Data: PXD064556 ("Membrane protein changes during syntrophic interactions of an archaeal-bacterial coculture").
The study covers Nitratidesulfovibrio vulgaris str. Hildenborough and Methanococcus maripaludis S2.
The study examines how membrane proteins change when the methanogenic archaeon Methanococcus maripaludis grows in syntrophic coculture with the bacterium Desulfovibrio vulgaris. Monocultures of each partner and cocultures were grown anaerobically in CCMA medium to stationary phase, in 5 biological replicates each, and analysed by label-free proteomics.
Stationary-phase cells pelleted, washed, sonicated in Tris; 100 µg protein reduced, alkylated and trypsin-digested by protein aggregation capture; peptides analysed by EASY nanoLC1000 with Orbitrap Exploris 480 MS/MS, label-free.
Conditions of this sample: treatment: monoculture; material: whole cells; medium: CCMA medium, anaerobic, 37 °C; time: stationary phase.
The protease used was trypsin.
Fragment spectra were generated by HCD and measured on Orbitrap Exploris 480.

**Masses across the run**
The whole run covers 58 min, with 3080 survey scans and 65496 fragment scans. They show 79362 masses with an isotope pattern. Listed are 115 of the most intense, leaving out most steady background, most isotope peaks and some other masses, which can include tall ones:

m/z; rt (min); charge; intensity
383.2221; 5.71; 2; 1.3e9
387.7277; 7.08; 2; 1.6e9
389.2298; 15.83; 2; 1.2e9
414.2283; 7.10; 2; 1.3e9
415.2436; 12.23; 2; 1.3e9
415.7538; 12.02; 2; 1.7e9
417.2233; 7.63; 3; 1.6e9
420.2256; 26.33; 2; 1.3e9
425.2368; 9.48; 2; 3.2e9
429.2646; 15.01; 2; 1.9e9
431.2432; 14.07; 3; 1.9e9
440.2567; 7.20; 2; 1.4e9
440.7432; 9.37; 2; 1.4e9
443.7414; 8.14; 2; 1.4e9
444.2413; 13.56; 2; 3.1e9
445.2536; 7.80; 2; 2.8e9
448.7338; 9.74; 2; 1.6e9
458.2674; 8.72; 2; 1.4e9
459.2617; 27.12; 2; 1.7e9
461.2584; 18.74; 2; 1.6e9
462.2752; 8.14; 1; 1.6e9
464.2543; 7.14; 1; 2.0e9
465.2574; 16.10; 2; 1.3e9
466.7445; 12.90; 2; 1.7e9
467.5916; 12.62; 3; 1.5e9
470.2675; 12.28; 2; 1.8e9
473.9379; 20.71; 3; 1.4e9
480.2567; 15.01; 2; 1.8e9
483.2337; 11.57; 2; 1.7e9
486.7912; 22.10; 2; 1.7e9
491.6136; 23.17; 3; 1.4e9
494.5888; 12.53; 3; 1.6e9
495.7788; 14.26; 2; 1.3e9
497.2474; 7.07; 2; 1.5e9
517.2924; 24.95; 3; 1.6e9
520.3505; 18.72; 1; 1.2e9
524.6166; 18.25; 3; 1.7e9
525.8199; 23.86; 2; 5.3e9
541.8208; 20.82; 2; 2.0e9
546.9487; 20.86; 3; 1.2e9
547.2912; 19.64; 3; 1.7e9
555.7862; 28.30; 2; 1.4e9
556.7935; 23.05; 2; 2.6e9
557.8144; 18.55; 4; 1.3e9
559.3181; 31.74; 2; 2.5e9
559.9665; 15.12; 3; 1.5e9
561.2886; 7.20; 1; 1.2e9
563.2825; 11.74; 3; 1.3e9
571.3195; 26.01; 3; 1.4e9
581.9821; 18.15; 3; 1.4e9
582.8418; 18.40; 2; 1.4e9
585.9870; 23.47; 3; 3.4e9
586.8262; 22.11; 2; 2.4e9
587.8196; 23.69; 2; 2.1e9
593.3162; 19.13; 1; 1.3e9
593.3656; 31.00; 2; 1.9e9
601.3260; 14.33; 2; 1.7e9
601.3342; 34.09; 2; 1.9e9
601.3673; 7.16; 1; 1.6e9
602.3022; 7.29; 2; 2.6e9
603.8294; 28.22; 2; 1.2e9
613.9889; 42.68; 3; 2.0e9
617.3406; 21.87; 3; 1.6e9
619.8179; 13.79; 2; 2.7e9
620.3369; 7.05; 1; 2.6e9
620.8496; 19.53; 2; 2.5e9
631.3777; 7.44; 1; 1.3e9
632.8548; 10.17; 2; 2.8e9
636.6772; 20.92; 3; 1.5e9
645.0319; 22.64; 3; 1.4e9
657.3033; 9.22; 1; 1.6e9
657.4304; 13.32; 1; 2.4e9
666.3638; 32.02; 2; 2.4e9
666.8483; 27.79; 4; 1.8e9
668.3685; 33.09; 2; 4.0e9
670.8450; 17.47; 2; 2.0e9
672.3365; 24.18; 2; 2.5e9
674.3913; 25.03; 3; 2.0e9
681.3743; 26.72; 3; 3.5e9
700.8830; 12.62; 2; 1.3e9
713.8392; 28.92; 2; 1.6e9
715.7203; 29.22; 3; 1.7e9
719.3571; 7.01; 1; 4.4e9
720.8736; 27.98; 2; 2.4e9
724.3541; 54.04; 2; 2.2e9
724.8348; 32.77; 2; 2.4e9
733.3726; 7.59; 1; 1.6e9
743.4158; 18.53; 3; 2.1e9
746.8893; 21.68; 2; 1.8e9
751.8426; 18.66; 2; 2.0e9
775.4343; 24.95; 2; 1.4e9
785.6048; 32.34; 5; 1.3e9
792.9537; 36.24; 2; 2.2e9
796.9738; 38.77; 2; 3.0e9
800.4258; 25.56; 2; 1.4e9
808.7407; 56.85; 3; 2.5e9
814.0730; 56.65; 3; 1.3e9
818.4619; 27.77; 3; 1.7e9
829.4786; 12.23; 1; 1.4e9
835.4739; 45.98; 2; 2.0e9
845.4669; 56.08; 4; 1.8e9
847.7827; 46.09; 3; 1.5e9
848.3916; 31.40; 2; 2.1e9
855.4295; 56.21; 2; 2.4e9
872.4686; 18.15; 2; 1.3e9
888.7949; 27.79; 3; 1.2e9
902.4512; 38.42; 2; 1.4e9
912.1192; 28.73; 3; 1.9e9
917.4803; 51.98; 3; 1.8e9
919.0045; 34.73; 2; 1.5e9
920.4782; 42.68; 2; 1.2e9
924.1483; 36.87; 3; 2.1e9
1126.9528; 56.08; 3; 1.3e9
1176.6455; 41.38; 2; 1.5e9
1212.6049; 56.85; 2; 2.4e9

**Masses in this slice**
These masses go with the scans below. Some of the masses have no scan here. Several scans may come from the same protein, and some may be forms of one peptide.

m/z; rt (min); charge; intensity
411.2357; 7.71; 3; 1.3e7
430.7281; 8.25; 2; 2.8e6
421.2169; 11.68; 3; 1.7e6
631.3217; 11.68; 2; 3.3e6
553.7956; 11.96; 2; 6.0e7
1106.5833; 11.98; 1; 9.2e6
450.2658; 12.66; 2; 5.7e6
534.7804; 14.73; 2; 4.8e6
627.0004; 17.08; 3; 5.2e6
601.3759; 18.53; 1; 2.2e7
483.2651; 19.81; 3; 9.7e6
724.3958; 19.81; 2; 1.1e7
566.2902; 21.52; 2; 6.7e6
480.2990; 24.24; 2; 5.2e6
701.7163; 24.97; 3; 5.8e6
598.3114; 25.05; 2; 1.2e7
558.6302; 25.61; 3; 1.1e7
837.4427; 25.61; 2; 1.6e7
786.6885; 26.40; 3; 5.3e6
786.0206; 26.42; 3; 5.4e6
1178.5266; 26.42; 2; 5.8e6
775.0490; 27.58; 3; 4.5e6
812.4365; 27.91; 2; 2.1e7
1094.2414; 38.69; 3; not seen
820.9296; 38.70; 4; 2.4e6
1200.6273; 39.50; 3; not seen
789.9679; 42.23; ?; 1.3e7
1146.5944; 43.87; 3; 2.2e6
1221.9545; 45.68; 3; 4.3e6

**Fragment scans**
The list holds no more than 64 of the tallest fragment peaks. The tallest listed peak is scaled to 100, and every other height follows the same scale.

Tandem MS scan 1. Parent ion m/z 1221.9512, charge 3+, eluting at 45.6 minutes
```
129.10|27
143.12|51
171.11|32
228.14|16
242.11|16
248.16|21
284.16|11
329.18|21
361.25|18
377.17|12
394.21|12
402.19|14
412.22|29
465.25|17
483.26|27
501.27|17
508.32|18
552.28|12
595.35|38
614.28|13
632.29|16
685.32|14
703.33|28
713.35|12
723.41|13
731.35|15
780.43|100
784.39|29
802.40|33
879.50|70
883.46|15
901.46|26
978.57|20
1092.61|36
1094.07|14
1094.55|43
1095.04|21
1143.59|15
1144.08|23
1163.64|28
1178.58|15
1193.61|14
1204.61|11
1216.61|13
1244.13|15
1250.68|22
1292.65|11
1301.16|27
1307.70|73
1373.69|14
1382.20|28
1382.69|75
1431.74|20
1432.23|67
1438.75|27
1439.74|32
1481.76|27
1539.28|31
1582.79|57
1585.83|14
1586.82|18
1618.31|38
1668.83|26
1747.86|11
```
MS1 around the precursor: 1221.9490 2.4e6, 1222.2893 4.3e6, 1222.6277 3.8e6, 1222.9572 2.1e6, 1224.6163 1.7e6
Fragment ions: y(2) (248.16); y(3) (361.25); y(4) (508.32); y(5) (595.35); y(6) (723.41); y(7) (780.43); y(8) (879.50); y(9) (978.57); y(10) (1092.61); y(11) (1163.64); y(12) (1250.68); y(13) (1307.70); y(14) (1438.75); y(15) (1585.83); y(21) 2+ (1143.59); y(25) 2+ (1382.20); y(26) 2+ (1431.74); b(2) (171.11); b(3) (228.14); b(4) (329.18); b(6) (501.27); b(8) (703.33); b(9) (802.40); b(10) (901.46); b(12) (1178.58); y(1)-H2O (129.10); y(25)-NH3 2+ (1373.69); b(5)-H2O (412.22); b(6)-H2O (483.26); b(8)-H2O (685.32); b(9)-H2O (784.39); b(10)-H2O (883.46); a(2) (143.12); y(25) 2+ M+1 (1382.69); y(26) 2+ M+1 (1432.23); y(14) M+1 (1439.74); y(15) M+1 (1586.82)
Proposed peptide: AVGTTASDVVYNTVVKENTEFMGSANVVGQSFLTK [secure, 99%]
From: Methyl-accepting chemotaxis protein (MMP0413, Q6M058)

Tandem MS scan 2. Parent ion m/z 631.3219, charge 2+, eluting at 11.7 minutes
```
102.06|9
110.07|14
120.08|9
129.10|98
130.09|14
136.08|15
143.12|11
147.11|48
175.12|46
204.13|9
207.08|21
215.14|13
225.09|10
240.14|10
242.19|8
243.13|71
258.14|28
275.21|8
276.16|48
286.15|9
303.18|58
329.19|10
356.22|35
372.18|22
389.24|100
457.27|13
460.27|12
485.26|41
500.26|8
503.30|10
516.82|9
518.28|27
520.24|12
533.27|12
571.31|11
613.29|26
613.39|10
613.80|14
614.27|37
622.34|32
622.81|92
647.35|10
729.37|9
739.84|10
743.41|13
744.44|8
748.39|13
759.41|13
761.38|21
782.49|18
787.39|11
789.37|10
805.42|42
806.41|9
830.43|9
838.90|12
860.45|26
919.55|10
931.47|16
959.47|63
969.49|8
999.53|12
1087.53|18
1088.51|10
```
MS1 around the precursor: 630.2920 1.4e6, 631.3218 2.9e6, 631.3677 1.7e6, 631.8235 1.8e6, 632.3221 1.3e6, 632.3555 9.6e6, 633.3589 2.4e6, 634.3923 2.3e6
Fragment ions: y(1) (175.12); y(2) (303.18); y(4) (533.27); y(6) (761.38); y(7) (860.45); b(6) (729.37); b(7) (830.43); b(8) (959.47); b(9) (1087.53); y(2)-NH3 (286.15); y(8)-NH3 (999.53); y(8)-NH3 2+ (500.26); a(8) (931.47); prec-NH3 2+ (622.81); imm E (102.06)
Proposed peptide: NMRVEVTEQR [secure, 99%]
From: Uncharacterized protein (MMP0718, Q6LZB1)

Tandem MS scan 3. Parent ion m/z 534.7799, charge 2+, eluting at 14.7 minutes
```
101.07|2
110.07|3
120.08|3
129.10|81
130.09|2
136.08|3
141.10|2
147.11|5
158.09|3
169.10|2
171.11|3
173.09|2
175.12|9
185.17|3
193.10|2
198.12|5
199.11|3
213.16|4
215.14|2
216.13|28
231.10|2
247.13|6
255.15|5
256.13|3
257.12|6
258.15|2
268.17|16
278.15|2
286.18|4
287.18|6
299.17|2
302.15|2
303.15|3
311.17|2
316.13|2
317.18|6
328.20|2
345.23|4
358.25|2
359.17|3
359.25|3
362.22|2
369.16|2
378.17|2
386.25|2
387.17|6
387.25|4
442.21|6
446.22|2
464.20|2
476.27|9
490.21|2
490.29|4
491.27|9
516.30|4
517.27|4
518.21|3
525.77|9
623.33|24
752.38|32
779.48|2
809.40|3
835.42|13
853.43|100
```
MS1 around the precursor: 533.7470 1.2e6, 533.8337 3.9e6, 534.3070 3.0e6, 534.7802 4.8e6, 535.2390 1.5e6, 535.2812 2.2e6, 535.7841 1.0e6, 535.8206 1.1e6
Fragment ions: y(1) (175.12); y(3) (345.23); y(4) (476.27); y(5) (623.33); y(6) (752.38); y(7) (853.43); y(8) 2+ (491.27); b(2) (216.13); b(3) (317.18); b(4) (446.22); y(1)-NH3 (158.09); y(3)-NH3 (328.20); y(7)-H2O (835.42); b(2)-H2O (198.12); b(2)-NH3 (199.11); b(3)-H2O (299.17); prec-H2O 2+ (525.77); internal AV (171.11); internal TE (231.10); internal TEF (378.17); imm F (120.08)
Proposed peptide: SKTEFMAVR [secure, 99%]
From: Uncharacterized protein (MMP0718, Q6LZB1)

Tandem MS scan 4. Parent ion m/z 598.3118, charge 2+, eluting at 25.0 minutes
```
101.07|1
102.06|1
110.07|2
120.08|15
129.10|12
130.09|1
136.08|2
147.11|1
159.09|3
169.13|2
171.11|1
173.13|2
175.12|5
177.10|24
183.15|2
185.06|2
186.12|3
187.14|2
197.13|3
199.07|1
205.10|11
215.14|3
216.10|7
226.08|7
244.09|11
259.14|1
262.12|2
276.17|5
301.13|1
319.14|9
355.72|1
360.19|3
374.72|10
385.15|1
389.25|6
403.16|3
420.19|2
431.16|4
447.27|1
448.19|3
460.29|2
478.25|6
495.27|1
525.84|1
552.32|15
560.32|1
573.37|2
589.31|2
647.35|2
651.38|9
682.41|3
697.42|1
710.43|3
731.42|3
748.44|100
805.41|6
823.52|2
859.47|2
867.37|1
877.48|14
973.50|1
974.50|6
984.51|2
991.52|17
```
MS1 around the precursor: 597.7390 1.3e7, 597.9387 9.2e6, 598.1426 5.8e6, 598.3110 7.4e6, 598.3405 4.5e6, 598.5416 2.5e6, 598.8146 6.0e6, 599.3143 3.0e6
Fragment ions: y(1) (175.12); y(2) (276.17); y(3) (389.25); y(4) (552.32); y(5) (651.38); y(6) (748.44); y(6) 2+ (374.72); y(7) (877.48); y(8) (991.52); b(2) (205.10); b(3) (319.14); b(4) (448.19); y(2)-NH3 (259.14); y(6)-NH3 (731.42); y(7)-H2O (859.47); y(8)-H2O (973.50); y(8)-NH3 (974.50); b(4)-NH3 (431.16); a(2) (177.10); a(4) (420.19); prec-H2O 2+ (589.31); internal PV-CO (169.13); internal IT-CO (187.14); internal PV (197.13); internal IT (215.14); internal NE-CO (216.10); internal NE-H2O (226.08); internal NE (244.09); internal FN (262.12); internal PVY (360.19); imm E (102.06); imm F (120.08); imm Y (136.08)
Proposed peptide: GFNEPVYITR [secure, 99%]
From: Uncharacterized protein (MMP0718, Q6LZB1)
Another precursor seems to contribute: LEGHGKVSITLDDAGKPTDVKLHITALR (5+), giving y(4) (460.29); y(5) (573.37); y(6) (710.43); y(7) (823.52)

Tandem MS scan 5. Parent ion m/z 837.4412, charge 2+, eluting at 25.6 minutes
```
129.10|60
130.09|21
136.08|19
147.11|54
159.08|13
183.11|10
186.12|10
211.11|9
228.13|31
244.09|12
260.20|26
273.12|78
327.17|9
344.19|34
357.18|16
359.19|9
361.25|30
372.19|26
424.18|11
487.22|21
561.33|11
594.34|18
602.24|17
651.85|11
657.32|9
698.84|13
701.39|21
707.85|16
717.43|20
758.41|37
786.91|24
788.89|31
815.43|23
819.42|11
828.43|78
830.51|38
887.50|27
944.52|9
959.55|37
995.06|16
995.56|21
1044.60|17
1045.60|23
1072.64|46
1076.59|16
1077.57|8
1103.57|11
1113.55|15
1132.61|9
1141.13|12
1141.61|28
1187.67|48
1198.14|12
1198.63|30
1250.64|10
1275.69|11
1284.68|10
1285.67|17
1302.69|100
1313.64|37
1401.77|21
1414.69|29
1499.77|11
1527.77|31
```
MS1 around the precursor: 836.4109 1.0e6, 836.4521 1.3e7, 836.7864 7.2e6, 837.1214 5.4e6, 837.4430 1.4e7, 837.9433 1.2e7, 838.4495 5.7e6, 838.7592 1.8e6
Fragment ions: y(1) (147.11); y(2) (260.20); y(3) (361.25); y(5) (561.33); y(6) (717.43); y(7) (830.51); y(8) (959.55); y(9) (1072.64); y(10) (1187.67); y(10) 2+ (594.34); y(11) (1302.69); y(11) 2+ (651.85); y(12) (1401.77); y(12) 2+ (701.39); y(13) 2+ (758.41); y(14) 2+ (786.91); b(2) (159.08); b(3) (273.12); b(4) (372.19); b(5) (487.22); b(6) (602.24); b(10) (1113.55); b(12) (1313.64); b(12) 2+ (657.32); b(13) (1414.69); b(13) 2+ (707.85); b(14) (1527.77); y(1)-H2O (129.10); y(1)-NH3 (130.09); y(11)-H2O (1284.68); y(11)-NH3 (1285.67); b(13)-H2O 2+ (698.84); a(4) (344.19); a(14) (1499.77); prec-H2O 2+ (828.43)
Proposed peptide: TGNVDDLELRAETLK [secure, 99%]
From: Methyl-accepting chemotaxis protein (MMP0413, Q6M058)

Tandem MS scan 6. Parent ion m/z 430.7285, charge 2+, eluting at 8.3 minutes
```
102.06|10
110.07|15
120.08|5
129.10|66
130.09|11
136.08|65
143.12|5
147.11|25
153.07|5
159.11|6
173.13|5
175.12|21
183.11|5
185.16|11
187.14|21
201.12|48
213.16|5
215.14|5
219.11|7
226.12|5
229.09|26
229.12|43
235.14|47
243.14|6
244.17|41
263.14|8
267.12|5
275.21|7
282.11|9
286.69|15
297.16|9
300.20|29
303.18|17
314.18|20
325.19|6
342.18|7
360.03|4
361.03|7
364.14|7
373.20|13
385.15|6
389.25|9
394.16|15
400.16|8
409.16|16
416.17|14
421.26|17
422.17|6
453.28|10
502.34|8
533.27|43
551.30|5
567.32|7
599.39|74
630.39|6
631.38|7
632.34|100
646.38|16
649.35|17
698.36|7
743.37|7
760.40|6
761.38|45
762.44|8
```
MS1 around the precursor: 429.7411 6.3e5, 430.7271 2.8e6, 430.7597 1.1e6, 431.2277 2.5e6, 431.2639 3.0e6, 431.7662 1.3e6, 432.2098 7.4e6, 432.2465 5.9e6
Relative to scan 2, the neutral mass is about 401.19 Da lighter. Recurring here: scan 2's y(1), y(2), y(4) and y(6).
Fragment ions: y(1) (175.12); y(2) (303.18); y(4) (533.27); y(5) (632.34); y(6) (761.38); b(2) (229.12); y(6)-H2O (743.37); a(2) (201.12); imm E (102.06)
Proposed peptide: VEVTEQR [probable, 95%]
From: Uncharacterized protein (MMP0718, Q6LZB1)

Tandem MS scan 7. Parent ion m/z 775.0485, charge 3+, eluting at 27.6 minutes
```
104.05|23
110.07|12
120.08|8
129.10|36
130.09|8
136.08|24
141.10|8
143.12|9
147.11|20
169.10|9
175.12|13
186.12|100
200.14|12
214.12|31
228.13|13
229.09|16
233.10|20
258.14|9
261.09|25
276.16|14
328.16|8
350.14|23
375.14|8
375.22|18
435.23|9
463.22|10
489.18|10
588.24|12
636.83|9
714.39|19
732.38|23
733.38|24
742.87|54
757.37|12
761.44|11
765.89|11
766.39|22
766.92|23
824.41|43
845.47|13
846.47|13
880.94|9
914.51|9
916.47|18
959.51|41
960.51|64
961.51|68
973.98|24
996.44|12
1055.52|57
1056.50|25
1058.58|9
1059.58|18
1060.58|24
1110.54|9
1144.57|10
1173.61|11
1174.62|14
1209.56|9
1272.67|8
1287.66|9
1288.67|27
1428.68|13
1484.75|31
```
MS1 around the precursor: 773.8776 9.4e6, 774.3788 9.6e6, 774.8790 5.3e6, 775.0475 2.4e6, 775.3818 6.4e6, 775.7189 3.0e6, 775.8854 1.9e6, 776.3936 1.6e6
Fragment ions: y(1) (175.12); y(5) (714.39); y(7) (914.51); y(9) (1144.57); y(10) (1272.67); y(10) 2+ (636.83); y(12) (1484.75); y(12) 2+ (742.87); y(13) 2+ (824.41); y(14) 2+ (880.94); y(15) 2+ (916.47); y(16) 2+ (973.98); y(17) 2+ (1055.52); b(2) (214.12); a(2) (186.12); internal YDA (350.14); internal YDAI (463.22); imm F (120.08); imm Y (136.08)
Proposed peptide: NVYDAIYPDKDDTVTYFKR [secure, 99%]
From: Uncharacterized protein (MMP0718, Q6LZB1)
Another precursor seems to contribute: MENNVNIDEIVEK (2+), giving y(1) (147.11); b(2) (261.09); y(2) (276.16); b(3) (375.14); y(3) (375.22); b(4) (489.18); b(5) (588.24); y(6) (732.38); y(7) (845.47); y(8) (959.51); y(9) (1058.58)

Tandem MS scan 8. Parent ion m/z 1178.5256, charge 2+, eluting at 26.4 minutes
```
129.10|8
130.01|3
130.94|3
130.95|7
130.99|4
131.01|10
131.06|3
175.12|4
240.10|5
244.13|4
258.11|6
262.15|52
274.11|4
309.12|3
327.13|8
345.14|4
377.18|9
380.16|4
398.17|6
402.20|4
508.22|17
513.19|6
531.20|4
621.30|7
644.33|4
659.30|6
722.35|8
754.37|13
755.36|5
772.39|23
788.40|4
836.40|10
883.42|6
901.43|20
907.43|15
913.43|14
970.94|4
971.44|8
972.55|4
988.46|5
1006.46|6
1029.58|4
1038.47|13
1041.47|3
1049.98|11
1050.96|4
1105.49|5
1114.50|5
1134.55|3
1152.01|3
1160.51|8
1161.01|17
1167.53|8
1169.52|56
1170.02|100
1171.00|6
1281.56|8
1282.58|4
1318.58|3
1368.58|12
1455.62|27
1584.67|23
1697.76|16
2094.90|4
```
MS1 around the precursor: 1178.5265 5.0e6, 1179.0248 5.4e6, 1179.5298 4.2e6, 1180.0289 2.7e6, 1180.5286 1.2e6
Fragment ions: y(1) (175.12); y(2) (262.15); y(3) (377.18); y(4) (508.22); y(5) (621.30); y(6) (722.35); y(7) (836.40); y(8) (907.43); y(9) (1038.47); y(11) (1281.56); y(12) (1368.58); y(13) (1455.62); y(14) (1584.67); y(15) (1697.76); y(16) 2+ (913.43); y(17) 2+ (970.94); y(18) 2+ (1006.46); y(19) 2+ (1049.98); b(2) (258.11); b(3) (345.14); b(6) (659.30); b(7) (772.39); b(8) (901.43); b(9) (988.46); b(12) (1318.58); b(19) (2094.90); y(19)-NH3 2+ (1041.47); y(20)-NH3 2+ (1105.49); b(2)-H2O (240.10); b(3)-H2O (327.13); b(4)-H2O (398.17); b(5)-H2O (513.19); b(7)-H2O (754.37); b(7)-NH3 (755.36); b(8)-H2O (883.42); prec-H2O 2+ (1169.52); prec-NH3 2+ (1170.02); internal DK (244.13); internal SAD (274.11); internal SADK (402.20); y(17) 2+ M+1 (971.44)
Proposed peptide: EQSADKLESSNEMANTIMDSR [secure, 99%]
From: Methyl-accepting chemotaxis protein (MMP0413, Q6M058)

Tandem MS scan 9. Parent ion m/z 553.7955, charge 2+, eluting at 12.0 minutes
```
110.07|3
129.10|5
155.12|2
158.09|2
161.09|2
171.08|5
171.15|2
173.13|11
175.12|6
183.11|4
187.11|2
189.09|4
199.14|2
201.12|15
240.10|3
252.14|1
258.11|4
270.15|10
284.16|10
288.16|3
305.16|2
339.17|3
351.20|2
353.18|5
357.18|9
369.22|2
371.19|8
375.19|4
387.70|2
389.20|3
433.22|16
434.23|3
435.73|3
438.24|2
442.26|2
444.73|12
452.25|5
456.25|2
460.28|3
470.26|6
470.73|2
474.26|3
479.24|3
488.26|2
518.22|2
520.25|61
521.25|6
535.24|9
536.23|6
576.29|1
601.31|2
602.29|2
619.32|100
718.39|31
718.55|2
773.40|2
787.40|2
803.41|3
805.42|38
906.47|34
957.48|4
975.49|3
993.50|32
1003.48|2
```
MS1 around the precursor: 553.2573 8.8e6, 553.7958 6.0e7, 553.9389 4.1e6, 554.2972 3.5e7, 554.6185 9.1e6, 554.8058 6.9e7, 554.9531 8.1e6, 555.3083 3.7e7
Fragment ions: y(1) (175.12); y(4) (433.22); y(5) (520.25); y(6) (619.32); y(7) (718.39); y(8) (805.42); y(9) (906.47); y(10) (993.50); b(2) (201.12); b(4) (389.20); y(1)-NH3 (158.09); y(6)-NH3 (602.29); y(8)-H2O (787.40); y(9)-H2O 2+ (444.73); y(10)-H2O (975.49); b(2)-H2O (183.11); b(3)-H2O (284.16); b(4)-H2O (371.19); b(5)-H2O (470.26); a(2) (173.13); internal ST-CO (161.09); internal ST-H2O (171.08); internal VV-CO (171.15); internal SV (187.11); internal ST (189.09); internal VV (199.14); internal TSV-H2O (270.15); internal TSV (288.16); internal STSV (375.19)
Proposed peptide: ISTSVVSGNSR [secure, 99%]
From: Methyl-accepting chemotaxis protein (MMP0413, Q6M058)

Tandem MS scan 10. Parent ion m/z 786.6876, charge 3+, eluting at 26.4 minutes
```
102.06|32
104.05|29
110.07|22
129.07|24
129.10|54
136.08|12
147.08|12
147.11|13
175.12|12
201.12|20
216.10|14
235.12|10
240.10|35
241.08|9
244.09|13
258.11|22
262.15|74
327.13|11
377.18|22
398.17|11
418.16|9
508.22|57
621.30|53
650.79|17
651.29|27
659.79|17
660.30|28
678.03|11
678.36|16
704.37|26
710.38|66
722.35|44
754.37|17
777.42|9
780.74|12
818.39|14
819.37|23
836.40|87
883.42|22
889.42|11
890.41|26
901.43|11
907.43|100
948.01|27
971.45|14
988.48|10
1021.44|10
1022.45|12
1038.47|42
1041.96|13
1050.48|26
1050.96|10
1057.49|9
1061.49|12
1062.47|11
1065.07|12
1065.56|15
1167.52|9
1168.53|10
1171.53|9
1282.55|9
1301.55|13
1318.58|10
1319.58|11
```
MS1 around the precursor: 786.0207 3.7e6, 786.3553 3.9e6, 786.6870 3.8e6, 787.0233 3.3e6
Fragment ions: y(1) (175.12); y(2) (262.15); y(3) (377.18); y(4) (508.22); y(5) (621.30); y(6) (722.35); y(7) (836.40); y(8) (907.43); y(9) (1038.47); y(10) (1167.52); b(2) (258.11); b(8) (901.43); b(12) (1318.58); b(12) 2+ (659.79); y(7)-H2O (818.39); y(7)-NH3 (819.37); y(8)-H2O (889.42); y(8)-NH3 (890.41); y(9)-NH3 (1021.44); b(2)-H2O (240.10); b(3)-H2O (327.13); b(4)-H2O (398.17); b(7)-H2O (754.37); b(8)-H2O (883.42); b(10)-H2O (1057.49); b(11)-H2O (1171.53); b(12)-NH3 (1301.55); b(12)-H2O 2+ (650.79); a(1) (102.06); internal QS (216.10); internal NE (244.09); internal ESSN (418.16); imm M (104.05); b(12)-H2O 2+ M+1 (651.29); b(12) 2+ M+1 (660.30); y(9)-NH3 M+1 (1022.45); y(10) M+1 (1168.53)
Proposed peptide: EQSADKLESSNEMANTIMDSR with an M+2 precursor [probable, 95%]
From: Methyl-accepting chemotaxis protein (MMP0413, Q6M058)

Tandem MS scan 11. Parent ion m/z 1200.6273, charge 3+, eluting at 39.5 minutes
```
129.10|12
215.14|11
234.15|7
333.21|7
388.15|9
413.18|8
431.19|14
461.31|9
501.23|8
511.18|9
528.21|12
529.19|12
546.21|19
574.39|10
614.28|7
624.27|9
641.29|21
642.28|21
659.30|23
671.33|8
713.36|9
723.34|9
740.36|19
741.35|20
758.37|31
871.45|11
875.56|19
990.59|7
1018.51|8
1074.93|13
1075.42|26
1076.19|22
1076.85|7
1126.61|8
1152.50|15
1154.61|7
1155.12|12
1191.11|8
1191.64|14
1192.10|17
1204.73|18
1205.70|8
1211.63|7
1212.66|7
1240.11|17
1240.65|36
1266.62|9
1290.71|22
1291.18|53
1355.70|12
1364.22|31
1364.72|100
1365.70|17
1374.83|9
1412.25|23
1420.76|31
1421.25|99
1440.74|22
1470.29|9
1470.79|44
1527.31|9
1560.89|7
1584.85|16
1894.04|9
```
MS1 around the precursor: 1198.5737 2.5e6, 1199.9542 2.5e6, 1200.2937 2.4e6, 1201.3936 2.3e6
Fragment ions: y(2) (234.15); y(3) (333.21); y(4) (461.31); y(5) (574.39); y(8) (875.56); y(9) (990.59); y(11) (1204.73); y(13) (1374.83); y(15) (1560.89); y(24) 2+ (1154.61); y(26) 2+ (1240.65); y(27) 2+ (1291.18); y(28) 2+ (1364.72); y(29) 2+ (1421.25); y(30) 2+ (1470.79); y(31) 2+ (1527.31); y(32) 2+ (1584.85); b(5) (431.19); b(6) (546.21); b(7) (659.30); b(8) (758.37); b(9) (871.45); b(10) (1018.51); y(1)-H2O (129.10); y(28)-H2O 2+ (1355.70); y(29)-H2O 2+ (1412.25); b(5)-H2O (413.18); b(6)-H2O (528.21); b(6)-NH3 (529.19); b(7)-H2O (641.29); b(7)-NH3 (642.28); b(8)-H2O (740.36); b(8)-NH3 (741.35); internal TI (215.14); internal SNAD (388.15)
Proposed peptide: SASNADLVIFTGN(+0.98)GGSTIASSSGEGITLDSTILKVSK with an M+1 precursor [probable, 90%]
From: Methyl-accepting chemotaxis protein (MMP0413, Q6M058)

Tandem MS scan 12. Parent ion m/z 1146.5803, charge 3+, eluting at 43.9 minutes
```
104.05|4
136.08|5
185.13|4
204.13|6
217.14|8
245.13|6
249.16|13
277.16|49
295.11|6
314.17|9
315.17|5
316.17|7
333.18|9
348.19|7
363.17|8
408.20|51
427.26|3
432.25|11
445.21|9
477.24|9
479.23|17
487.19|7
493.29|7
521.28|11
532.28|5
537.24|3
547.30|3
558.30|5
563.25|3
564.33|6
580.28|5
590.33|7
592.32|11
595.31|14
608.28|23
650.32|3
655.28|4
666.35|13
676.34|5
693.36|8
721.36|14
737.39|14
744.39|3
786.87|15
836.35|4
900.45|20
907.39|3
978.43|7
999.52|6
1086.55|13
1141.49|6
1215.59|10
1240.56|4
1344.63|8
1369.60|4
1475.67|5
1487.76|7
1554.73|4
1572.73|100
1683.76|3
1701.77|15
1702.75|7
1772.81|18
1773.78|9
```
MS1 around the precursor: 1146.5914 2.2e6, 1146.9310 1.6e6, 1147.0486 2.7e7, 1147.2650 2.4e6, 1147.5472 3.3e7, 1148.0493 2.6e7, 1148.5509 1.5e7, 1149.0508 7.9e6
Fragment ions: y(13) (1487.76); y(13) 2+ (744.39); b(2)-H2O (245.13); b(8)-NH3 (900.45); b(9)-NH3 2+ (479.23); b(13)-NH3 2+ (650.32); imm M (104.05); imm Y (136.08)
Proposed peptide: YVPLKDSNGATIGMVFVGTPEAQFTQLVNNAR [uncertain, 60%]
From: Methyl-accepting chemotaxis protein (MMP0413, Q6M058), if the peptide is right
Another precursor seems to contribute: LYMIAEPMEESVYAAYVEGK (2+), giving y(2) (204.13); b(2) (277.16); y(3) (333.18); b(3) (408.20); y(4) (432.25); b(4) (521.28); b(5) (592.32); y(5) (595.31); y(6) (666.35); b(6) (721.36); y(7) (737.39); y(9) (999.52); y(10) (1086.55); y(11) (1215.59); y(12) (1344.63); y(13) (1475.67); y(14) (1572.73); y(15) (1701.77); y(16) (1772.81)

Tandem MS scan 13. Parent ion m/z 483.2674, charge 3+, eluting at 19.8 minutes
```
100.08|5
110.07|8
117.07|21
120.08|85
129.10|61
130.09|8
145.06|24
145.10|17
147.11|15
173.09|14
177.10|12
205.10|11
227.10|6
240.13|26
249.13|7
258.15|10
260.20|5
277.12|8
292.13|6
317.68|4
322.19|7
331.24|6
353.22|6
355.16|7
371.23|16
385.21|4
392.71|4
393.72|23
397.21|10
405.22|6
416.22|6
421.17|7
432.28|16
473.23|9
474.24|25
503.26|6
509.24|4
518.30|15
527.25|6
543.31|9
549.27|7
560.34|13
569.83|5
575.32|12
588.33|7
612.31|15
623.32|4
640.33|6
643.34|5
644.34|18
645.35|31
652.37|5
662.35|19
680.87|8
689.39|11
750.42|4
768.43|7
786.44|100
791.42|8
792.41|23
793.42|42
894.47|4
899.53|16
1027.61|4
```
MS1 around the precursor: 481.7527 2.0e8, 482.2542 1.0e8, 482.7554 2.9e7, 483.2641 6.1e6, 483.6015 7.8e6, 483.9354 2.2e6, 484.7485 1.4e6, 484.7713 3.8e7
Fragment ions: y(1) (147.11); y(2) (260.20); y(3) (331.24); y(4) (432.28); y(5) (560.34); y(6) (689.39); y(7) (786.44); y(7) 2+ (393.72); y(8) (899.53); y(9) (1027.61); y(11) 2+ (652.37); y(12) 2+ (680.87); b(2) (145.06); b(3) (292.13); b(4) (421.17); b(5) (549.27); b(6) (662.35); y(1)-H2O (129.10); y(1)-NH3 (130.09); y(5)-NH3 (543.31); y(7)-H2O (768.43); y(7)-NH3 2+ (385.21); y(10)-H2O 2+ (569.83); b(6)-H2O (644.34); a(2) (117.07); internal TA-CO (145.10); internal TA (173.09); internal GF-CO (177.10); internal GF (205.10); internal PE (227.10); internal EK-H2O (240.13); internal FE-CO (249.13); internal EK (258.15); internal FE (277.12); internal EKI-H2O (353.22); internal PEQ (355.16); internal EKI (371.23); internal FEK (405.22); internal FEKI (518.30); internal PEQTA (527.25); internal PEQTAL (640.33); imm F (120.08)
Proposed peptide: SGFEKIPEQTALK [secure, 99%]
From: Methyl-accepting chemotaxis protein (MMP0413, Q6M058)

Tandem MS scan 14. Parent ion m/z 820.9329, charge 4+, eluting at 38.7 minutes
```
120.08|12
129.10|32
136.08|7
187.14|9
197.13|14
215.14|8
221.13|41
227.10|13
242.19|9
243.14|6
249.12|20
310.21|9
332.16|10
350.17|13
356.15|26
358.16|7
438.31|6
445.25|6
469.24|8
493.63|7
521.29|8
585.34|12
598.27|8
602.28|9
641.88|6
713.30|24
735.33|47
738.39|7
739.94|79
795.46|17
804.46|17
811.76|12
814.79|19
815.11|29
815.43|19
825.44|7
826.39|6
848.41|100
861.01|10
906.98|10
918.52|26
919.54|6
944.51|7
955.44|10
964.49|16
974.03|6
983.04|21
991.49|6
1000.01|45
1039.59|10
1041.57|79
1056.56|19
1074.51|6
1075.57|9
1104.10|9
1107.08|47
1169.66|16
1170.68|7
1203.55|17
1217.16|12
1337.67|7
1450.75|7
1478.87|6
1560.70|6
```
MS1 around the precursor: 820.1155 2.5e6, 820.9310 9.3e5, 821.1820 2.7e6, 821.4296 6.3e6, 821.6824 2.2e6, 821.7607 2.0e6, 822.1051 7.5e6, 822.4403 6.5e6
Fragment ions: y(9) (944.51); y(10) (1041.57); y(10) 2+ (521.29); y(11) (1169.66); y(11) 2+ (585.34); y(12) 2+ (641.88); y(14) (1478.87); y(14) 2+ (739.94); y(14) 3+ (493.63); y(15) 2+ (804.46); y(16) 2+ (861.01); y(17) 2+ (918.52); y(18) 2+ (983.04); y(19) 2+ (1039.59); y(20) 2+ (1104.10); y(22) 2+ (1217.16); y(22) 3+ (811.76); b(6) (735.33); b(7) (848.41); b(9) (1074.51); b(10) (1203.55); b(10) 2+ (602.28); b(13) (1560.70); y(15)-H2O 2+ (795.46); y(18)-H2O 2+ (974.03); internal PV (197.13); internal EI-CO (215.14); internal PE (227.10); internal IK (242.19); internal EI (243.14); internal PVI (310.21); internal PEE (356.15); internal LED (358.16); internal PVIK (438.31); internal PEELE (598.27); internal PEELED (713.30); imm F (120.08)
Proposed peptide: MRGNFEIPEELEDIEPVIKPGAEVINVSR [uncertain, 45%]; else MRGNFEIPEELEDIEPVLKPGAEVINVSR [uncertain, 45%]
Mass alone cannot separate the I and L versions.
From: Uncharacterized protein (MMP0718, Q6LZB1)
Another precursor seems to contribute: TFTIADYAKLDFDEDSGKIALK (3+), giving b(2) (249.12); b(3) (350.17); y(10) (1075.57); y(12) (1337.67); y(13) (1450.75)

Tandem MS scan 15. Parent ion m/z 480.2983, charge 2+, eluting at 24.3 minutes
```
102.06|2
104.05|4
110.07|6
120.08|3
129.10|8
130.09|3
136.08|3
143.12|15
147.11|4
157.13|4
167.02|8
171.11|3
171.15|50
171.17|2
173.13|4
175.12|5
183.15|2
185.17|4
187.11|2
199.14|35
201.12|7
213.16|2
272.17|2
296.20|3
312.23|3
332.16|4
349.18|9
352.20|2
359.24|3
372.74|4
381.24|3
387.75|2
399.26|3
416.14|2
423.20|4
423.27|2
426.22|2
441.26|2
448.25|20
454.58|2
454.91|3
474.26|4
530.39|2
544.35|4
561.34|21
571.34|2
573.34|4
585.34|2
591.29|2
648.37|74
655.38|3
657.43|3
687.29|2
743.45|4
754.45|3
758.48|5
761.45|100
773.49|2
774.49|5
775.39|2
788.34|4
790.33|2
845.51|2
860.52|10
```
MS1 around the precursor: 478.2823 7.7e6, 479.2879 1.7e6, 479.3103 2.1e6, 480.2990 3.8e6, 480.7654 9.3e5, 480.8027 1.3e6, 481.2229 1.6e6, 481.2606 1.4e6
Fragment ions: y(1) (175.12); y(3) (349.18); y(4) (448.25); y(5) (561.34); y(6) (648.37); y(7) (761.45); y(8) (860.52); b(2) (199.14); b(3) (312.23); b(4) (399.26); y(3)-NH3 (332.16); y(5)-H2O 2+ (272.17); y(7)-H2O (743.45); a(2) (171.15); internal IS-CO (173.13); internal VI-CO (185.17); internal VS (187.11); internal IS (201.12); internal VI (213.16)
Proposed peptide: VVISLVSSR [secure, 99%]
From: Methyl-accepting chemotaxis protein (MMP0413, Q6M058)

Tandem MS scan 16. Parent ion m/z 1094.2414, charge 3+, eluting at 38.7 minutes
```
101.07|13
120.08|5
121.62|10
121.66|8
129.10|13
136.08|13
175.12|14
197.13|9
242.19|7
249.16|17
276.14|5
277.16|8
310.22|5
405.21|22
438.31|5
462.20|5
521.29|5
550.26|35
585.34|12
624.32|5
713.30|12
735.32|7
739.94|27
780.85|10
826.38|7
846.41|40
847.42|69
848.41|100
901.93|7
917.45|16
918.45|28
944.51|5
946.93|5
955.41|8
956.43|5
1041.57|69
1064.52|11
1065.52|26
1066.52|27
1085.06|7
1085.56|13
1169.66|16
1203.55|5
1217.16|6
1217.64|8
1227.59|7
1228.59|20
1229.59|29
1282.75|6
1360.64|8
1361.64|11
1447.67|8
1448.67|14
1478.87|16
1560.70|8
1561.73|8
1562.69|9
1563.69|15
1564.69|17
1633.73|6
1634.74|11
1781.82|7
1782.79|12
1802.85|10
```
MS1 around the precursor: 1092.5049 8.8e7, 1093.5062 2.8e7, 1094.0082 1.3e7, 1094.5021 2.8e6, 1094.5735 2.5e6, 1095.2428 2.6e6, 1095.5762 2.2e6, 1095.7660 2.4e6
Fragment ions: y(1) (175.12); y(9) (944.51); y(10) (1041.57); y(10) 2+ (521.29); y(11) (1169.66); y(11) 2+ (585.34); y(12) (1282.75); y(14) (1478.87); y(14) 2+ (739.94); y(22) 2+ (1217.16); b(6) (735.32); b(7) (848.41); b(10) (1203.55); b(13) (1560.70); b(13) 2+ (780.85); b(15) (1802.85); b(15) 2+ (901.93); internal PVI (310.22); internal PVIK (438.31); internal PEELED (713.30); imm F (120.08)
Proposed peptide: MRGNFEIPEELEDIEPVIKPGAEVINVSR [uncertain, 45%]; else MRGNFEIPEELEDIEPVLKPGAEVINVSR [uncertain, 45%]
Mass alone cannot separate the I and L versions.
From: Uncharacterized protein (MMP0718, Q6LZB1)

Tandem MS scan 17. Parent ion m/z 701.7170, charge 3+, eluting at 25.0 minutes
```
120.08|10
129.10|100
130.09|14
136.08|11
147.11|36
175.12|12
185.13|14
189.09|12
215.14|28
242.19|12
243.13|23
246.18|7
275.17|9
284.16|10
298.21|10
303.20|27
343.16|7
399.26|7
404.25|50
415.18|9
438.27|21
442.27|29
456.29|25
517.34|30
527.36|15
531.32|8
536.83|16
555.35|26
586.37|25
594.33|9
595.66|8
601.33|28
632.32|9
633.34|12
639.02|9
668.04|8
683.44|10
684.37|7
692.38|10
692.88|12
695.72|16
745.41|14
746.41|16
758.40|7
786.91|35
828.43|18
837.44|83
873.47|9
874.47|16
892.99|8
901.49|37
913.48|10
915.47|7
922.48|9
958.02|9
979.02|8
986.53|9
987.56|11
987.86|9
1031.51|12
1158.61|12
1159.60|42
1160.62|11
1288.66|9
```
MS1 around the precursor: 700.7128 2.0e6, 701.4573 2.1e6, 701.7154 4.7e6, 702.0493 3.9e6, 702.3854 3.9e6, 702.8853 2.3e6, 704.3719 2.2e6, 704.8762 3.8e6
Relative to scan 5, this peptide measures about 429.26 Da heavier. Shared peaks include that scan's y(1), y(10) 2+, y(13) 2+ and y(14) 2+. Shifted by that mass, divided by the ion's charge: that scan's b(6) to 1031.51 (b(10) here), b(13) 2+ to 922.48 (b(17) 2+ here).
Fragment ions: y(1) (147.11); y(9) 2+ (536.83); y(10) 2+ (594.33); y(13) 2+ (758.40); y(14) 2+ (786.91); y(15) 2+ (837.44); y(16) 2+ (901.49); y(16) 3+ (601.33); y(17) 2+ (958.02); y(17) 3+ (639.02); y(18) 3+ (668.04); b(2) (189.09); b(5) (531.32); b(10) (1031.51); b(17) 2+ (922.48); b(18) 2+ (979.02); y(1)-H2O (129.10); y(1)-NH3 (130.09); y(2)-H2O (242.19); y(12)-H2O 2+ (692.38); y(12)-NH3 2+ (692.88); y(15)-H2O 2+ (828.43); y(16)-NH3 2+ (892.99); b(3)-H2O (284.16); b(7)-H2O (684.37); b(17)-H2O 2+ (913.48); prec-H2O 3+ (695.72)
Proposed peptide: TSIKTGNVDDLELRAETLK [secure, 99%]
From: Methyl-accepting chemotaxis protein (MMP0413, Q6M058)
Another precursor seems to contribute: LEGDLQIEEVGAK (2+), giving b(2) (243.13); y(3) (275.17); b(4) (415.18); y(6) (632.32); y(7) (745.41); y(8) (873.47); y(11) (1158.61)

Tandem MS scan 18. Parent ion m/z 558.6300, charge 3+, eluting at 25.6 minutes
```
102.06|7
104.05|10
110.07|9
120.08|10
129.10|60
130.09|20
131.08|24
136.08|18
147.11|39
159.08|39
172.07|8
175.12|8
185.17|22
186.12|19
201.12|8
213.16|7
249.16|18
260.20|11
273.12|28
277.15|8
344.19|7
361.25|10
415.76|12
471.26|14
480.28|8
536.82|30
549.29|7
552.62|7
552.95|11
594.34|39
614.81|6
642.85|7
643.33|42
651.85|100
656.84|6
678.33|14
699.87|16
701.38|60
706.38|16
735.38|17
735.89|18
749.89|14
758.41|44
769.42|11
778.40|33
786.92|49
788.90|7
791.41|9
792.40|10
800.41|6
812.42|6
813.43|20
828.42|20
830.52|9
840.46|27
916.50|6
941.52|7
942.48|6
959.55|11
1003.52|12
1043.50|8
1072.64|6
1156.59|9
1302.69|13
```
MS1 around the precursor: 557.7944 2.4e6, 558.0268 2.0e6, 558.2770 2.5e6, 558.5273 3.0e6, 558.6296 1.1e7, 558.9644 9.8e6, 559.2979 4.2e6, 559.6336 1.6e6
Same neutral mass as scan 5, at another charge and at about the same time. The peaks in common include that scan's y(8), y(9), y(10) 2+, y(11), y(11) 2+, y(12) 2+, y(13) 2+ and y(14) 2+.
Fragment ions: y(1) (147.11); y(2) (260.20); y(3) (361.25); y(7) (830.52); y(7) 2+ (415.76); y(8) (959.55); y(8) 2+ (480.28); y(9) (1072.64); y(9) 2+ (536.82); y(10) 2+ (594.34); y(11) (1302.69); y(11) 2+ (651.85); y(12) 2+ (701.38); y(13) 2+ (758.41); y(14) 2+ (786.92); b(2) (159.08); b(3) (273.12); y(1)-H2O (129.10); y(1)-NH3 (130.09); y(11)-H2O 2+ (642.85); y(13)-NH3 2+ (749.89); y(14)-NH3 2+ (778.40); a(2) (131.08); prec-NH3 3+ (552.95); internal GN (172.07); imm E (102.06)
Proposed peptide: TGNVDDLELRAETLK [secure, 99%]
From: Methyl-accepting chemotaxis protein (MMP0413, Q6M058)

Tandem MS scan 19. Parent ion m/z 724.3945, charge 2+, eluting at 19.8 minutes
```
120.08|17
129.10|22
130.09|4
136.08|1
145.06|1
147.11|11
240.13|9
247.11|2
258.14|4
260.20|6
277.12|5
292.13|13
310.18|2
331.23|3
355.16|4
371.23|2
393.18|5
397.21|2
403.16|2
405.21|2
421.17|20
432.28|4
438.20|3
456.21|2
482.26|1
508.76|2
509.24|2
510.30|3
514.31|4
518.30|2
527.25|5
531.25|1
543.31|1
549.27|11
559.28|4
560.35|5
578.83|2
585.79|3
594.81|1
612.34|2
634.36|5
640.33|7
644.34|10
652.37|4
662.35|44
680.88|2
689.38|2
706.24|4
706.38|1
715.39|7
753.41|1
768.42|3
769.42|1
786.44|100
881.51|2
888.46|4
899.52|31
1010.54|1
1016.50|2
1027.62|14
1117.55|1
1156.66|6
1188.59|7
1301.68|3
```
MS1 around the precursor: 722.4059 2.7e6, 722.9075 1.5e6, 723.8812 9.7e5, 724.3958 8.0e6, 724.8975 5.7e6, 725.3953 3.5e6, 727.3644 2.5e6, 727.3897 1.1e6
The same neutral mass as scan 13, in a different charge state and at about the same time. Shared peaks include that scan's y(4), y(5), y(6), y(7), y(8), y(9), y(11) 2+ and y(12) 2+.
Fragment ions: y(1) (147.11); y(2) (260.20); y(3) (331.23); y(4) (432.28); y(5) (560.35); y(6) (689.38); y(7) (786.44); y(8) (899.52); y(9) (1027.62); y(9) 2+ (514.31); y(10) (1156.66); y(10) 2+ (578.83); y(11) 2+ (652.37); y(12) 2+ (680.88); b(2) (145.06); b(3) (292.13); b(4) (421.17); b(5) (549.27); b(6) (662.35); b(8) (888.46); b(9) (1016.50); b(9) 2+ (508.76); b(10) (1117.55); b(10) 2+ (559.28); b(11) (1188.59); b(11) 2+ (594.81); b(12) (1301.68); y(1)-H2O (129.10); y(1)-NH3 (130.09); y(5)-NH3 (543.31); y(7)-H2O (768.42); y(7)-NH3 (769.42); y(8)-H2O (881.51); b(4)-H2O (403.16); b(5)-H2O (531.25); b(6)-H2O (644.34); b(11)-H2O 2+ (585.79); a(4) (393.18); a(6) (634.36); prec-H2O 2+ (715.39); internal EK-H2O (240.13); internal EK (258.14); internal FE (277.12); internal PEQ (355.16); internal EKI (371.23); internal FEK (405.21); internal PEQT (456.21); internal FEKI (518.30); internal PEQTA (527.25); internal PEQTAL (640.33); imm F (120.08)
Proposed peptide: SGFEKIPEQTALK [secure, 99%]
From: Methyl-accepting chemotaxis protein (MMP0413, Q6M058)

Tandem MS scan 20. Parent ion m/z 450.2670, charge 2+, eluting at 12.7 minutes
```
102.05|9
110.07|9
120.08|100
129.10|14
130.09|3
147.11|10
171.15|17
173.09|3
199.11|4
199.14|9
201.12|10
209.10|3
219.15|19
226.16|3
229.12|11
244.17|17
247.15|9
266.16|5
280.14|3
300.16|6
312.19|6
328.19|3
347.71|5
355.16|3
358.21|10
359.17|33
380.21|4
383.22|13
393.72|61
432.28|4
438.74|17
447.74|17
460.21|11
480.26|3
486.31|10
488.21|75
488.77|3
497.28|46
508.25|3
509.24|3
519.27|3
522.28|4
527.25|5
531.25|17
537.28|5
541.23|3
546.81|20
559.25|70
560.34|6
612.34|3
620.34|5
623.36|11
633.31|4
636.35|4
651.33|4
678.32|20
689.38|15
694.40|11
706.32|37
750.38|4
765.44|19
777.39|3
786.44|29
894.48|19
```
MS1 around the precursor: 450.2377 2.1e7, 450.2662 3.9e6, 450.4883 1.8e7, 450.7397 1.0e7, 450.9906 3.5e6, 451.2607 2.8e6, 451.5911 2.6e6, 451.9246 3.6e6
Compared with scan 19, the neutral mass is about 548.25 Da lighter. Shared peaks include that scan's y(1), y(4), y(5), y(6) and y(7).
Fragment ions: y(1) (147.11); y(4) (432.28); y(5) (560.34); y(6) (689.38); y(7) (786.44); y(7) 2+ (393.72); y(1)-H2O (129.10); y(1)-NH3 (130.09); a(3) (312.19); imm E (102.05)
Proposed peptide: IPEQTALK [probable, 90%]
From: Methyl-accepting chemotaxis protein (MMP0413, Q6M058)
Another precursor seems to contribute: RSDEAFVVEAAHKNPK (4+), giving y(2) (244.17); y(3) (358.21); b(3) (359.17); y(4) (486.31); b(4) (488.21); b(5) (559.25); y(5) (623.36); b(6) (706.32); y(7) (765.44); y(8) (894.48)

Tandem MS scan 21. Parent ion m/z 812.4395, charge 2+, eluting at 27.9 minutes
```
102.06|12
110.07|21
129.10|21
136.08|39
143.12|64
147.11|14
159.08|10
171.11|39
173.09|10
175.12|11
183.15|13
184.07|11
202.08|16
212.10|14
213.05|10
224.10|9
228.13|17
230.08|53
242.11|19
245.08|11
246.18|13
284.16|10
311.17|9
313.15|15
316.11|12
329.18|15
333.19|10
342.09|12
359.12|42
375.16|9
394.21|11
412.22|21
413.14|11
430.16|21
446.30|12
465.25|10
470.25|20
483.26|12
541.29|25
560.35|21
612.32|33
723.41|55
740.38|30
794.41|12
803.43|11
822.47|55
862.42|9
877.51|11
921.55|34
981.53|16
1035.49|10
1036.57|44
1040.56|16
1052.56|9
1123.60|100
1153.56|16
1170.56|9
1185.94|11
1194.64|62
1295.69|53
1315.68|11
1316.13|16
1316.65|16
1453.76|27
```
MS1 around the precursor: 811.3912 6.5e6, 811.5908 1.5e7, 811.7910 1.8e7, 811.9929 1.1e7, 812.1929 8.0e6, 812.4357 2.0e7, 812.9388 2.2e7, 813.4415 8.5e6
Against scan 1, the neutral mass is about 2039.97 Da lighter. Shared peaks include that scan's b(2), b(3) and b(4).
Fragment ions: y(1) (147.11); y(2) (246.18); y(5) (560.35); y(6) (723.41); y(7) (822.47); y(8) (921.55); y(9) (1036.57); y(10) (1123.60); y(11) (1194.64); y(12) (1295.69); y(14) (1453.76); b(2) (171.11); b(3) (228.13); b(4) (329.18); y(1)-H2O (129.10); b(4)-H2O (311.17); b(5)-H2O (412.22); b(6)-H2O (483.26); a(2) (143.12); prec-H2O 2+ (803.43); internal GT (159.08); internal TA (173.09); imm Y (136.08)
Proposed peptide: AVGTTASDVVYNTVVK [secure, 99%]
From: Methyl-accepting chemotaxis protein (MMP0413, Q6M058)
Another precursor seems to contribute: NDEAAPLELRGPNYPNYAMNVGHQGEYAGIAQAAHSAR (5+), giving y(1) (175.12); b(2) (230.08); y(3) (333.19); b(3) (359.12); y(4) (470.25); y(5) (541.29); y(6) (612.32); y(7) (740.38); y(10) (981.53); y(11) (1052.56)

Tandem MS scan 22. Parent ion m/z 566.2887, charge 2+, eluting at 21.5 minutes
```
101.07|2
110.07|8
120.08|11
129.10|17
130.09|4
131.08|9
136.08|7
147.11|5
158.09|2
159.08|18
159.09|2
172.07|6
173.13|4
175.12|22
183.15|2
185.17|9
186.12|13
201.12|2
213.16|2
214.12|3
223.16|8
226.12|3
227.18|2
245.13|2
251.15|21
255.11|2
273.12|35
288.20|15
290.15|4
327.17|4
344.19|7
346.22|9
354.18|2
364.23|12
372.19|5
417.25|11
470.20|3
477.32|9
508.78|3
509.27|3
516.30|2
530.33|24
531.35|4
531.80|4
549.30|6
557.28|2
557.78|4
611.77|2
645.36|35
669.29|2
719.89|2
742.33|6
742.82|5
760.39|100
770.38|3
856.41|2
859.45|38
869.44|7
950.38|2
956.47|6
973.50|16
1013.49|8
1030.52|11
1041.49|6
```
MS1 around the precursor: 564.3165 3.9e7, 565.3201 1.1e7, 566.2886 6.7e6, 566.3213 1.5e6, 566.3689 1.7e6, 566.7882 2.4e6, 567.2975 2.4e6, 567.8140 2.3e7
Compared with scan 5, the neutral mass is about 542.31 Da lighter. Recurring here: scan 5's b(2), b(3) and b(4). Moved by the same mass: that scan's y(7) to 288.20 (y(2) here), y(8) to 417.25 (y(3) here), y(9) to 530.33 (y(4) here), y(10) to 645.36 (y(5) here), y(11) to 760.39 (y(6) here).
Fragment ions: y(1) (175.12); y(2) (288.20); y(3) (417.25); y(4) (530.33); y(5) (645.36); y(6) (760.39); y(7) (859.45); y(8) (973.50); y(9) (1030.52); b(2) (159.08); b(3) (273.12); b(4) (372.19); y(1)-NH3 (158.09); y(8)-NH3 (956.47); y(9)-NH3 (1013.49); b(3)-H2O (255.11); b(4)-H2O (354.18); a(2) (131.08); a(3) (245.13); a(4) (344.19); prec-H2O 2+ (557.28); prec-NH3 2+ (557.78); internal GN (172.07); internal NV-CO (186.12); internal NV (214.12)
Proposed peptide: TGNVDDLELR [secure, 99%]
From: Methyl-accepting chemotaxis protein (MMP0413, Q6M058)

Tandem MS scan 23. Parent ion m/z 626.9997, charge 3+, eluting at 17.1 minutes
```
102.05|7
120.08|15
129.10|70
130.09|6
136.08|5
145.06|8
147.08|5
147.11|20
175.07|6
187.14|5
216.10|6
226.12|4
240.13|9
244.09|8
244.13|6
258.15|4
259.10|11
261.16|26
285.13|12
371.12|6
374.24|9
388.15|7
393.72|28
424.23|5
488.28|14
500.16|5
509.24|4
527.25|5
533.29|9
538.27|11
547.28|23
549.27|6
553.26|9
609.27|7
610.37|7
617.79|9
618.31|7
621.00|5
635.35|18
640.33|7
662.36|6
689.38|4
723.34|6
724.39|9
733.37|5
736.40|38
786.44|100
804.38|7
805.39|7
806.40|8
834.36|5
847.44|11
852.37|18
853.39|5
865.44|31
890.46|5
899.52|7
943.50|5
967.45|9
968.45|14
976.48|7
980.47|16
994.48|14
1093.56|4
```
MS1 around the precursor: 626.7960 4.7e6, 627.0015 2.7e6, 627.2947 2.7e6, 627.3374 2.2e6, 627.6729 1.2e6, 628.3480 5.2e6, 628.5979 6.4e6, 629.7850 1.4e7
Relative to scan 13, this peptide measures about 431.20 Da heavier. The peaks in common include that scan's y(1), y(6), y(7), y(7) 2+ and y(8). Moved by the same mass: scan 13's b(3) to 723.34 (b(7) here), b(4) to 852.37 (b(8) here), b(5) to 980.47 (b(9) here), b(6) to 1093.56 (b(10) here).
Fragment ions: y(1) (147.11); y(6) (689.38); y(7) (786.44); y(7) 2+ (393.72); y(8) (899.52); y(13) 2+ (724.39); b(2) (175.07); b(7) (723.34); b(8) (852.37); b(9) (980.47); b(10) (1093.56); b(10) 2+ (547.28); y(1)-H2O (129.10); y(1)-NH3 (130.09); b(8)-H2O (834.36); b(10)-H2O 2+ (538.27); a(2) (147.08); prec-H2O 3+ (621.00); internal PEQTA (527.25); internal PEQTAL (640.33); imm E (102.05); imm F (120.08)
Proposed peptide: SSEKSGFEKIPEQTALK [secure, 99%]
From: Methyl-accepting chemotaxis protein (MMP0413, Q6M058)
Another precursor seems to contribute: SGNEETFNINK (2+), giving b(2) (145.06); b(3) (259.10); y(2) (261.16); y(3) (374.24); b(4) (388.15); y(4) (488.28); y(5) (635.35); y(6) (736.40); y(7) (865.44); y(8) (994.48)

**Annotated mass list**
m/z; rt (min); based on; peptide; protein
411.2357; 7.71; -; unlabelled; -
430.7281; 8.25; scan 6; VEVTEQR; Uncharacterized protein (Q6LZB1)
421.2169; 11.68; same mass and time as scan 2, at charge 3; NMRVEVTEQR; Uncharacterized protein (Q6LZB1)
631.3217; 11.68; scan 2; NMRVEVTEQR; Uncharacterized protein (Q6LZB1)
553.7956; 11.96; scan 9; ISTSVVSGNSR; Methyl-accepting chemotaxis protein (Q6M058)
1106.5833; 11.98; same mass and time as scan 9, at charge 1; ISTSVVSGNSR; Methyl-accepting chemotaxis protein (Q6M058)
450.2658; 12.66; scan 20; IPEQTALK; Methyl-accepting chemotaxis protein (Q6M058)
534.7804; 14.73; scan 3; SKTEFMAVR; Uncharacterized protein (Q6LZB1)
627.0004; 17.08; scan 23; SSEKSGFEKIPEQTALK; Methyl-accepting chemotaxis protein (Q6M058)
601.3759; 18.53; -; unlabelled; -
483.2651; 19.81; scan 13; SGFEKIPEQTALK; Methyl-accepting chemotaxis protein (Q6M058)
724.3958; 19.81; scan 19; SGFEKIPEQTALK; Methyl-accepting chemotaxis protein (Q6M058)
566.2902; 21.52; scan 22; TGNVDDLELR; Methyl-accepting chemotaxis protein (Q6M058)
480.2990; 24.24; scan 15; VVISLVSSR; Methyl-accepting chemotaxis protein (Q6M058)
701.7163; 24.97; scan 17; TSIKTGNVDDLELRAETLK; Methyl-accepting chemotaxis protein (Q6M058)
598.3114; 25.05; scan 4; GFNEPVYITR; Uncharacterized protein (Q6LZB1)
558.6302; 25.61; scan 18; TGNVDDLELRAETLK; Methyl-accepting chemotaxis protein (Q6M058)
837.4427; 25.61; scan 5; TGNVDDLELRAETLK; Methyl-accepting chemotaxis protein (Q6M058)
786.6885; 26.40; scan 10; EQSADKLESSNEMANTIMDSR with an M+2 precursor; Methyl-accepting chemotaxis protein (Q6M058)
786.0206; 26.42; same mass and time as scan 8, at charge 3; EQSADKLESSNEMANTIMDSR; Methyl-accepting chemotaxis protein (Q6M058)
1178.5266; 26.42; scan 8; EQSADKLESSNEMANTIMDSR; Methyl-accepting chemotaxis protein (Q6M058)
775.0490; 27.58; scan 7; NVYDAIYPDKDDTVTYFKR; Uncharacterized protein (Q6LZB1)
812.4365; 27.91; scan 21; AVGTTASDVVYNTVVK; Methyl-accepting chemotaxis protein (Q6M058)
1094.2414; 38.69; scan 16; MRGNFEIPEELEDIEPVIKPGAEVINVSR (I or L uncertain); Uncharacterized protein (Q6LZB1)
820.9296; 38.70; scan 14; MRGNFEIPEELEDIEPVIKPGAEVINVSR (I or L uncertain); Uncharacterized protein (Q6LZB1)
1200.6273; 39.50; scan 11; SASNADLVIFTGN(+0.98)GGSTIASSSGEGITLDSTILKVSK with an M+1 precursor; Methyl-accepting chemotaxis protein (Q6M058)
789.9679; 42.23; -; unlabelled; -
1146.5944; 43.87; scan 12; YVPLKDSNGATIGMVFVGTPEAQFTQLVNNAR (uncertain); Methyl-accepting chemotaxis protein (Q6M058), if the peptide is right
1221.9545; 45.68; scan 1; AVGTTASDVVYNTVVKENTEFMGSANVVGQSFLTK; Methyl-accepting chemotaxis protein (Q6M058)

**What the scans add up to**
- Scans 1, 5, 8, 9, 10, 11, 13, 15, 17, 18, 19, 20, 21, 22 and 23: 12 peptides of Methyl-accepting chemotaxis protein (MMP0413, Q6M058). These scans cover residues 41-61, 80-152, 216-261 and 308-316 of its 731 residues. Scan 12 may belong here too.
- Scans 2, 3, 4, 6, 7, 14 and 16: 6 peptides of Uncharacterized protein (MMP0718, Q6LZB1). These scans cover residues 1-29, 35-63, 70-79 and 93-101 of its 116 residues.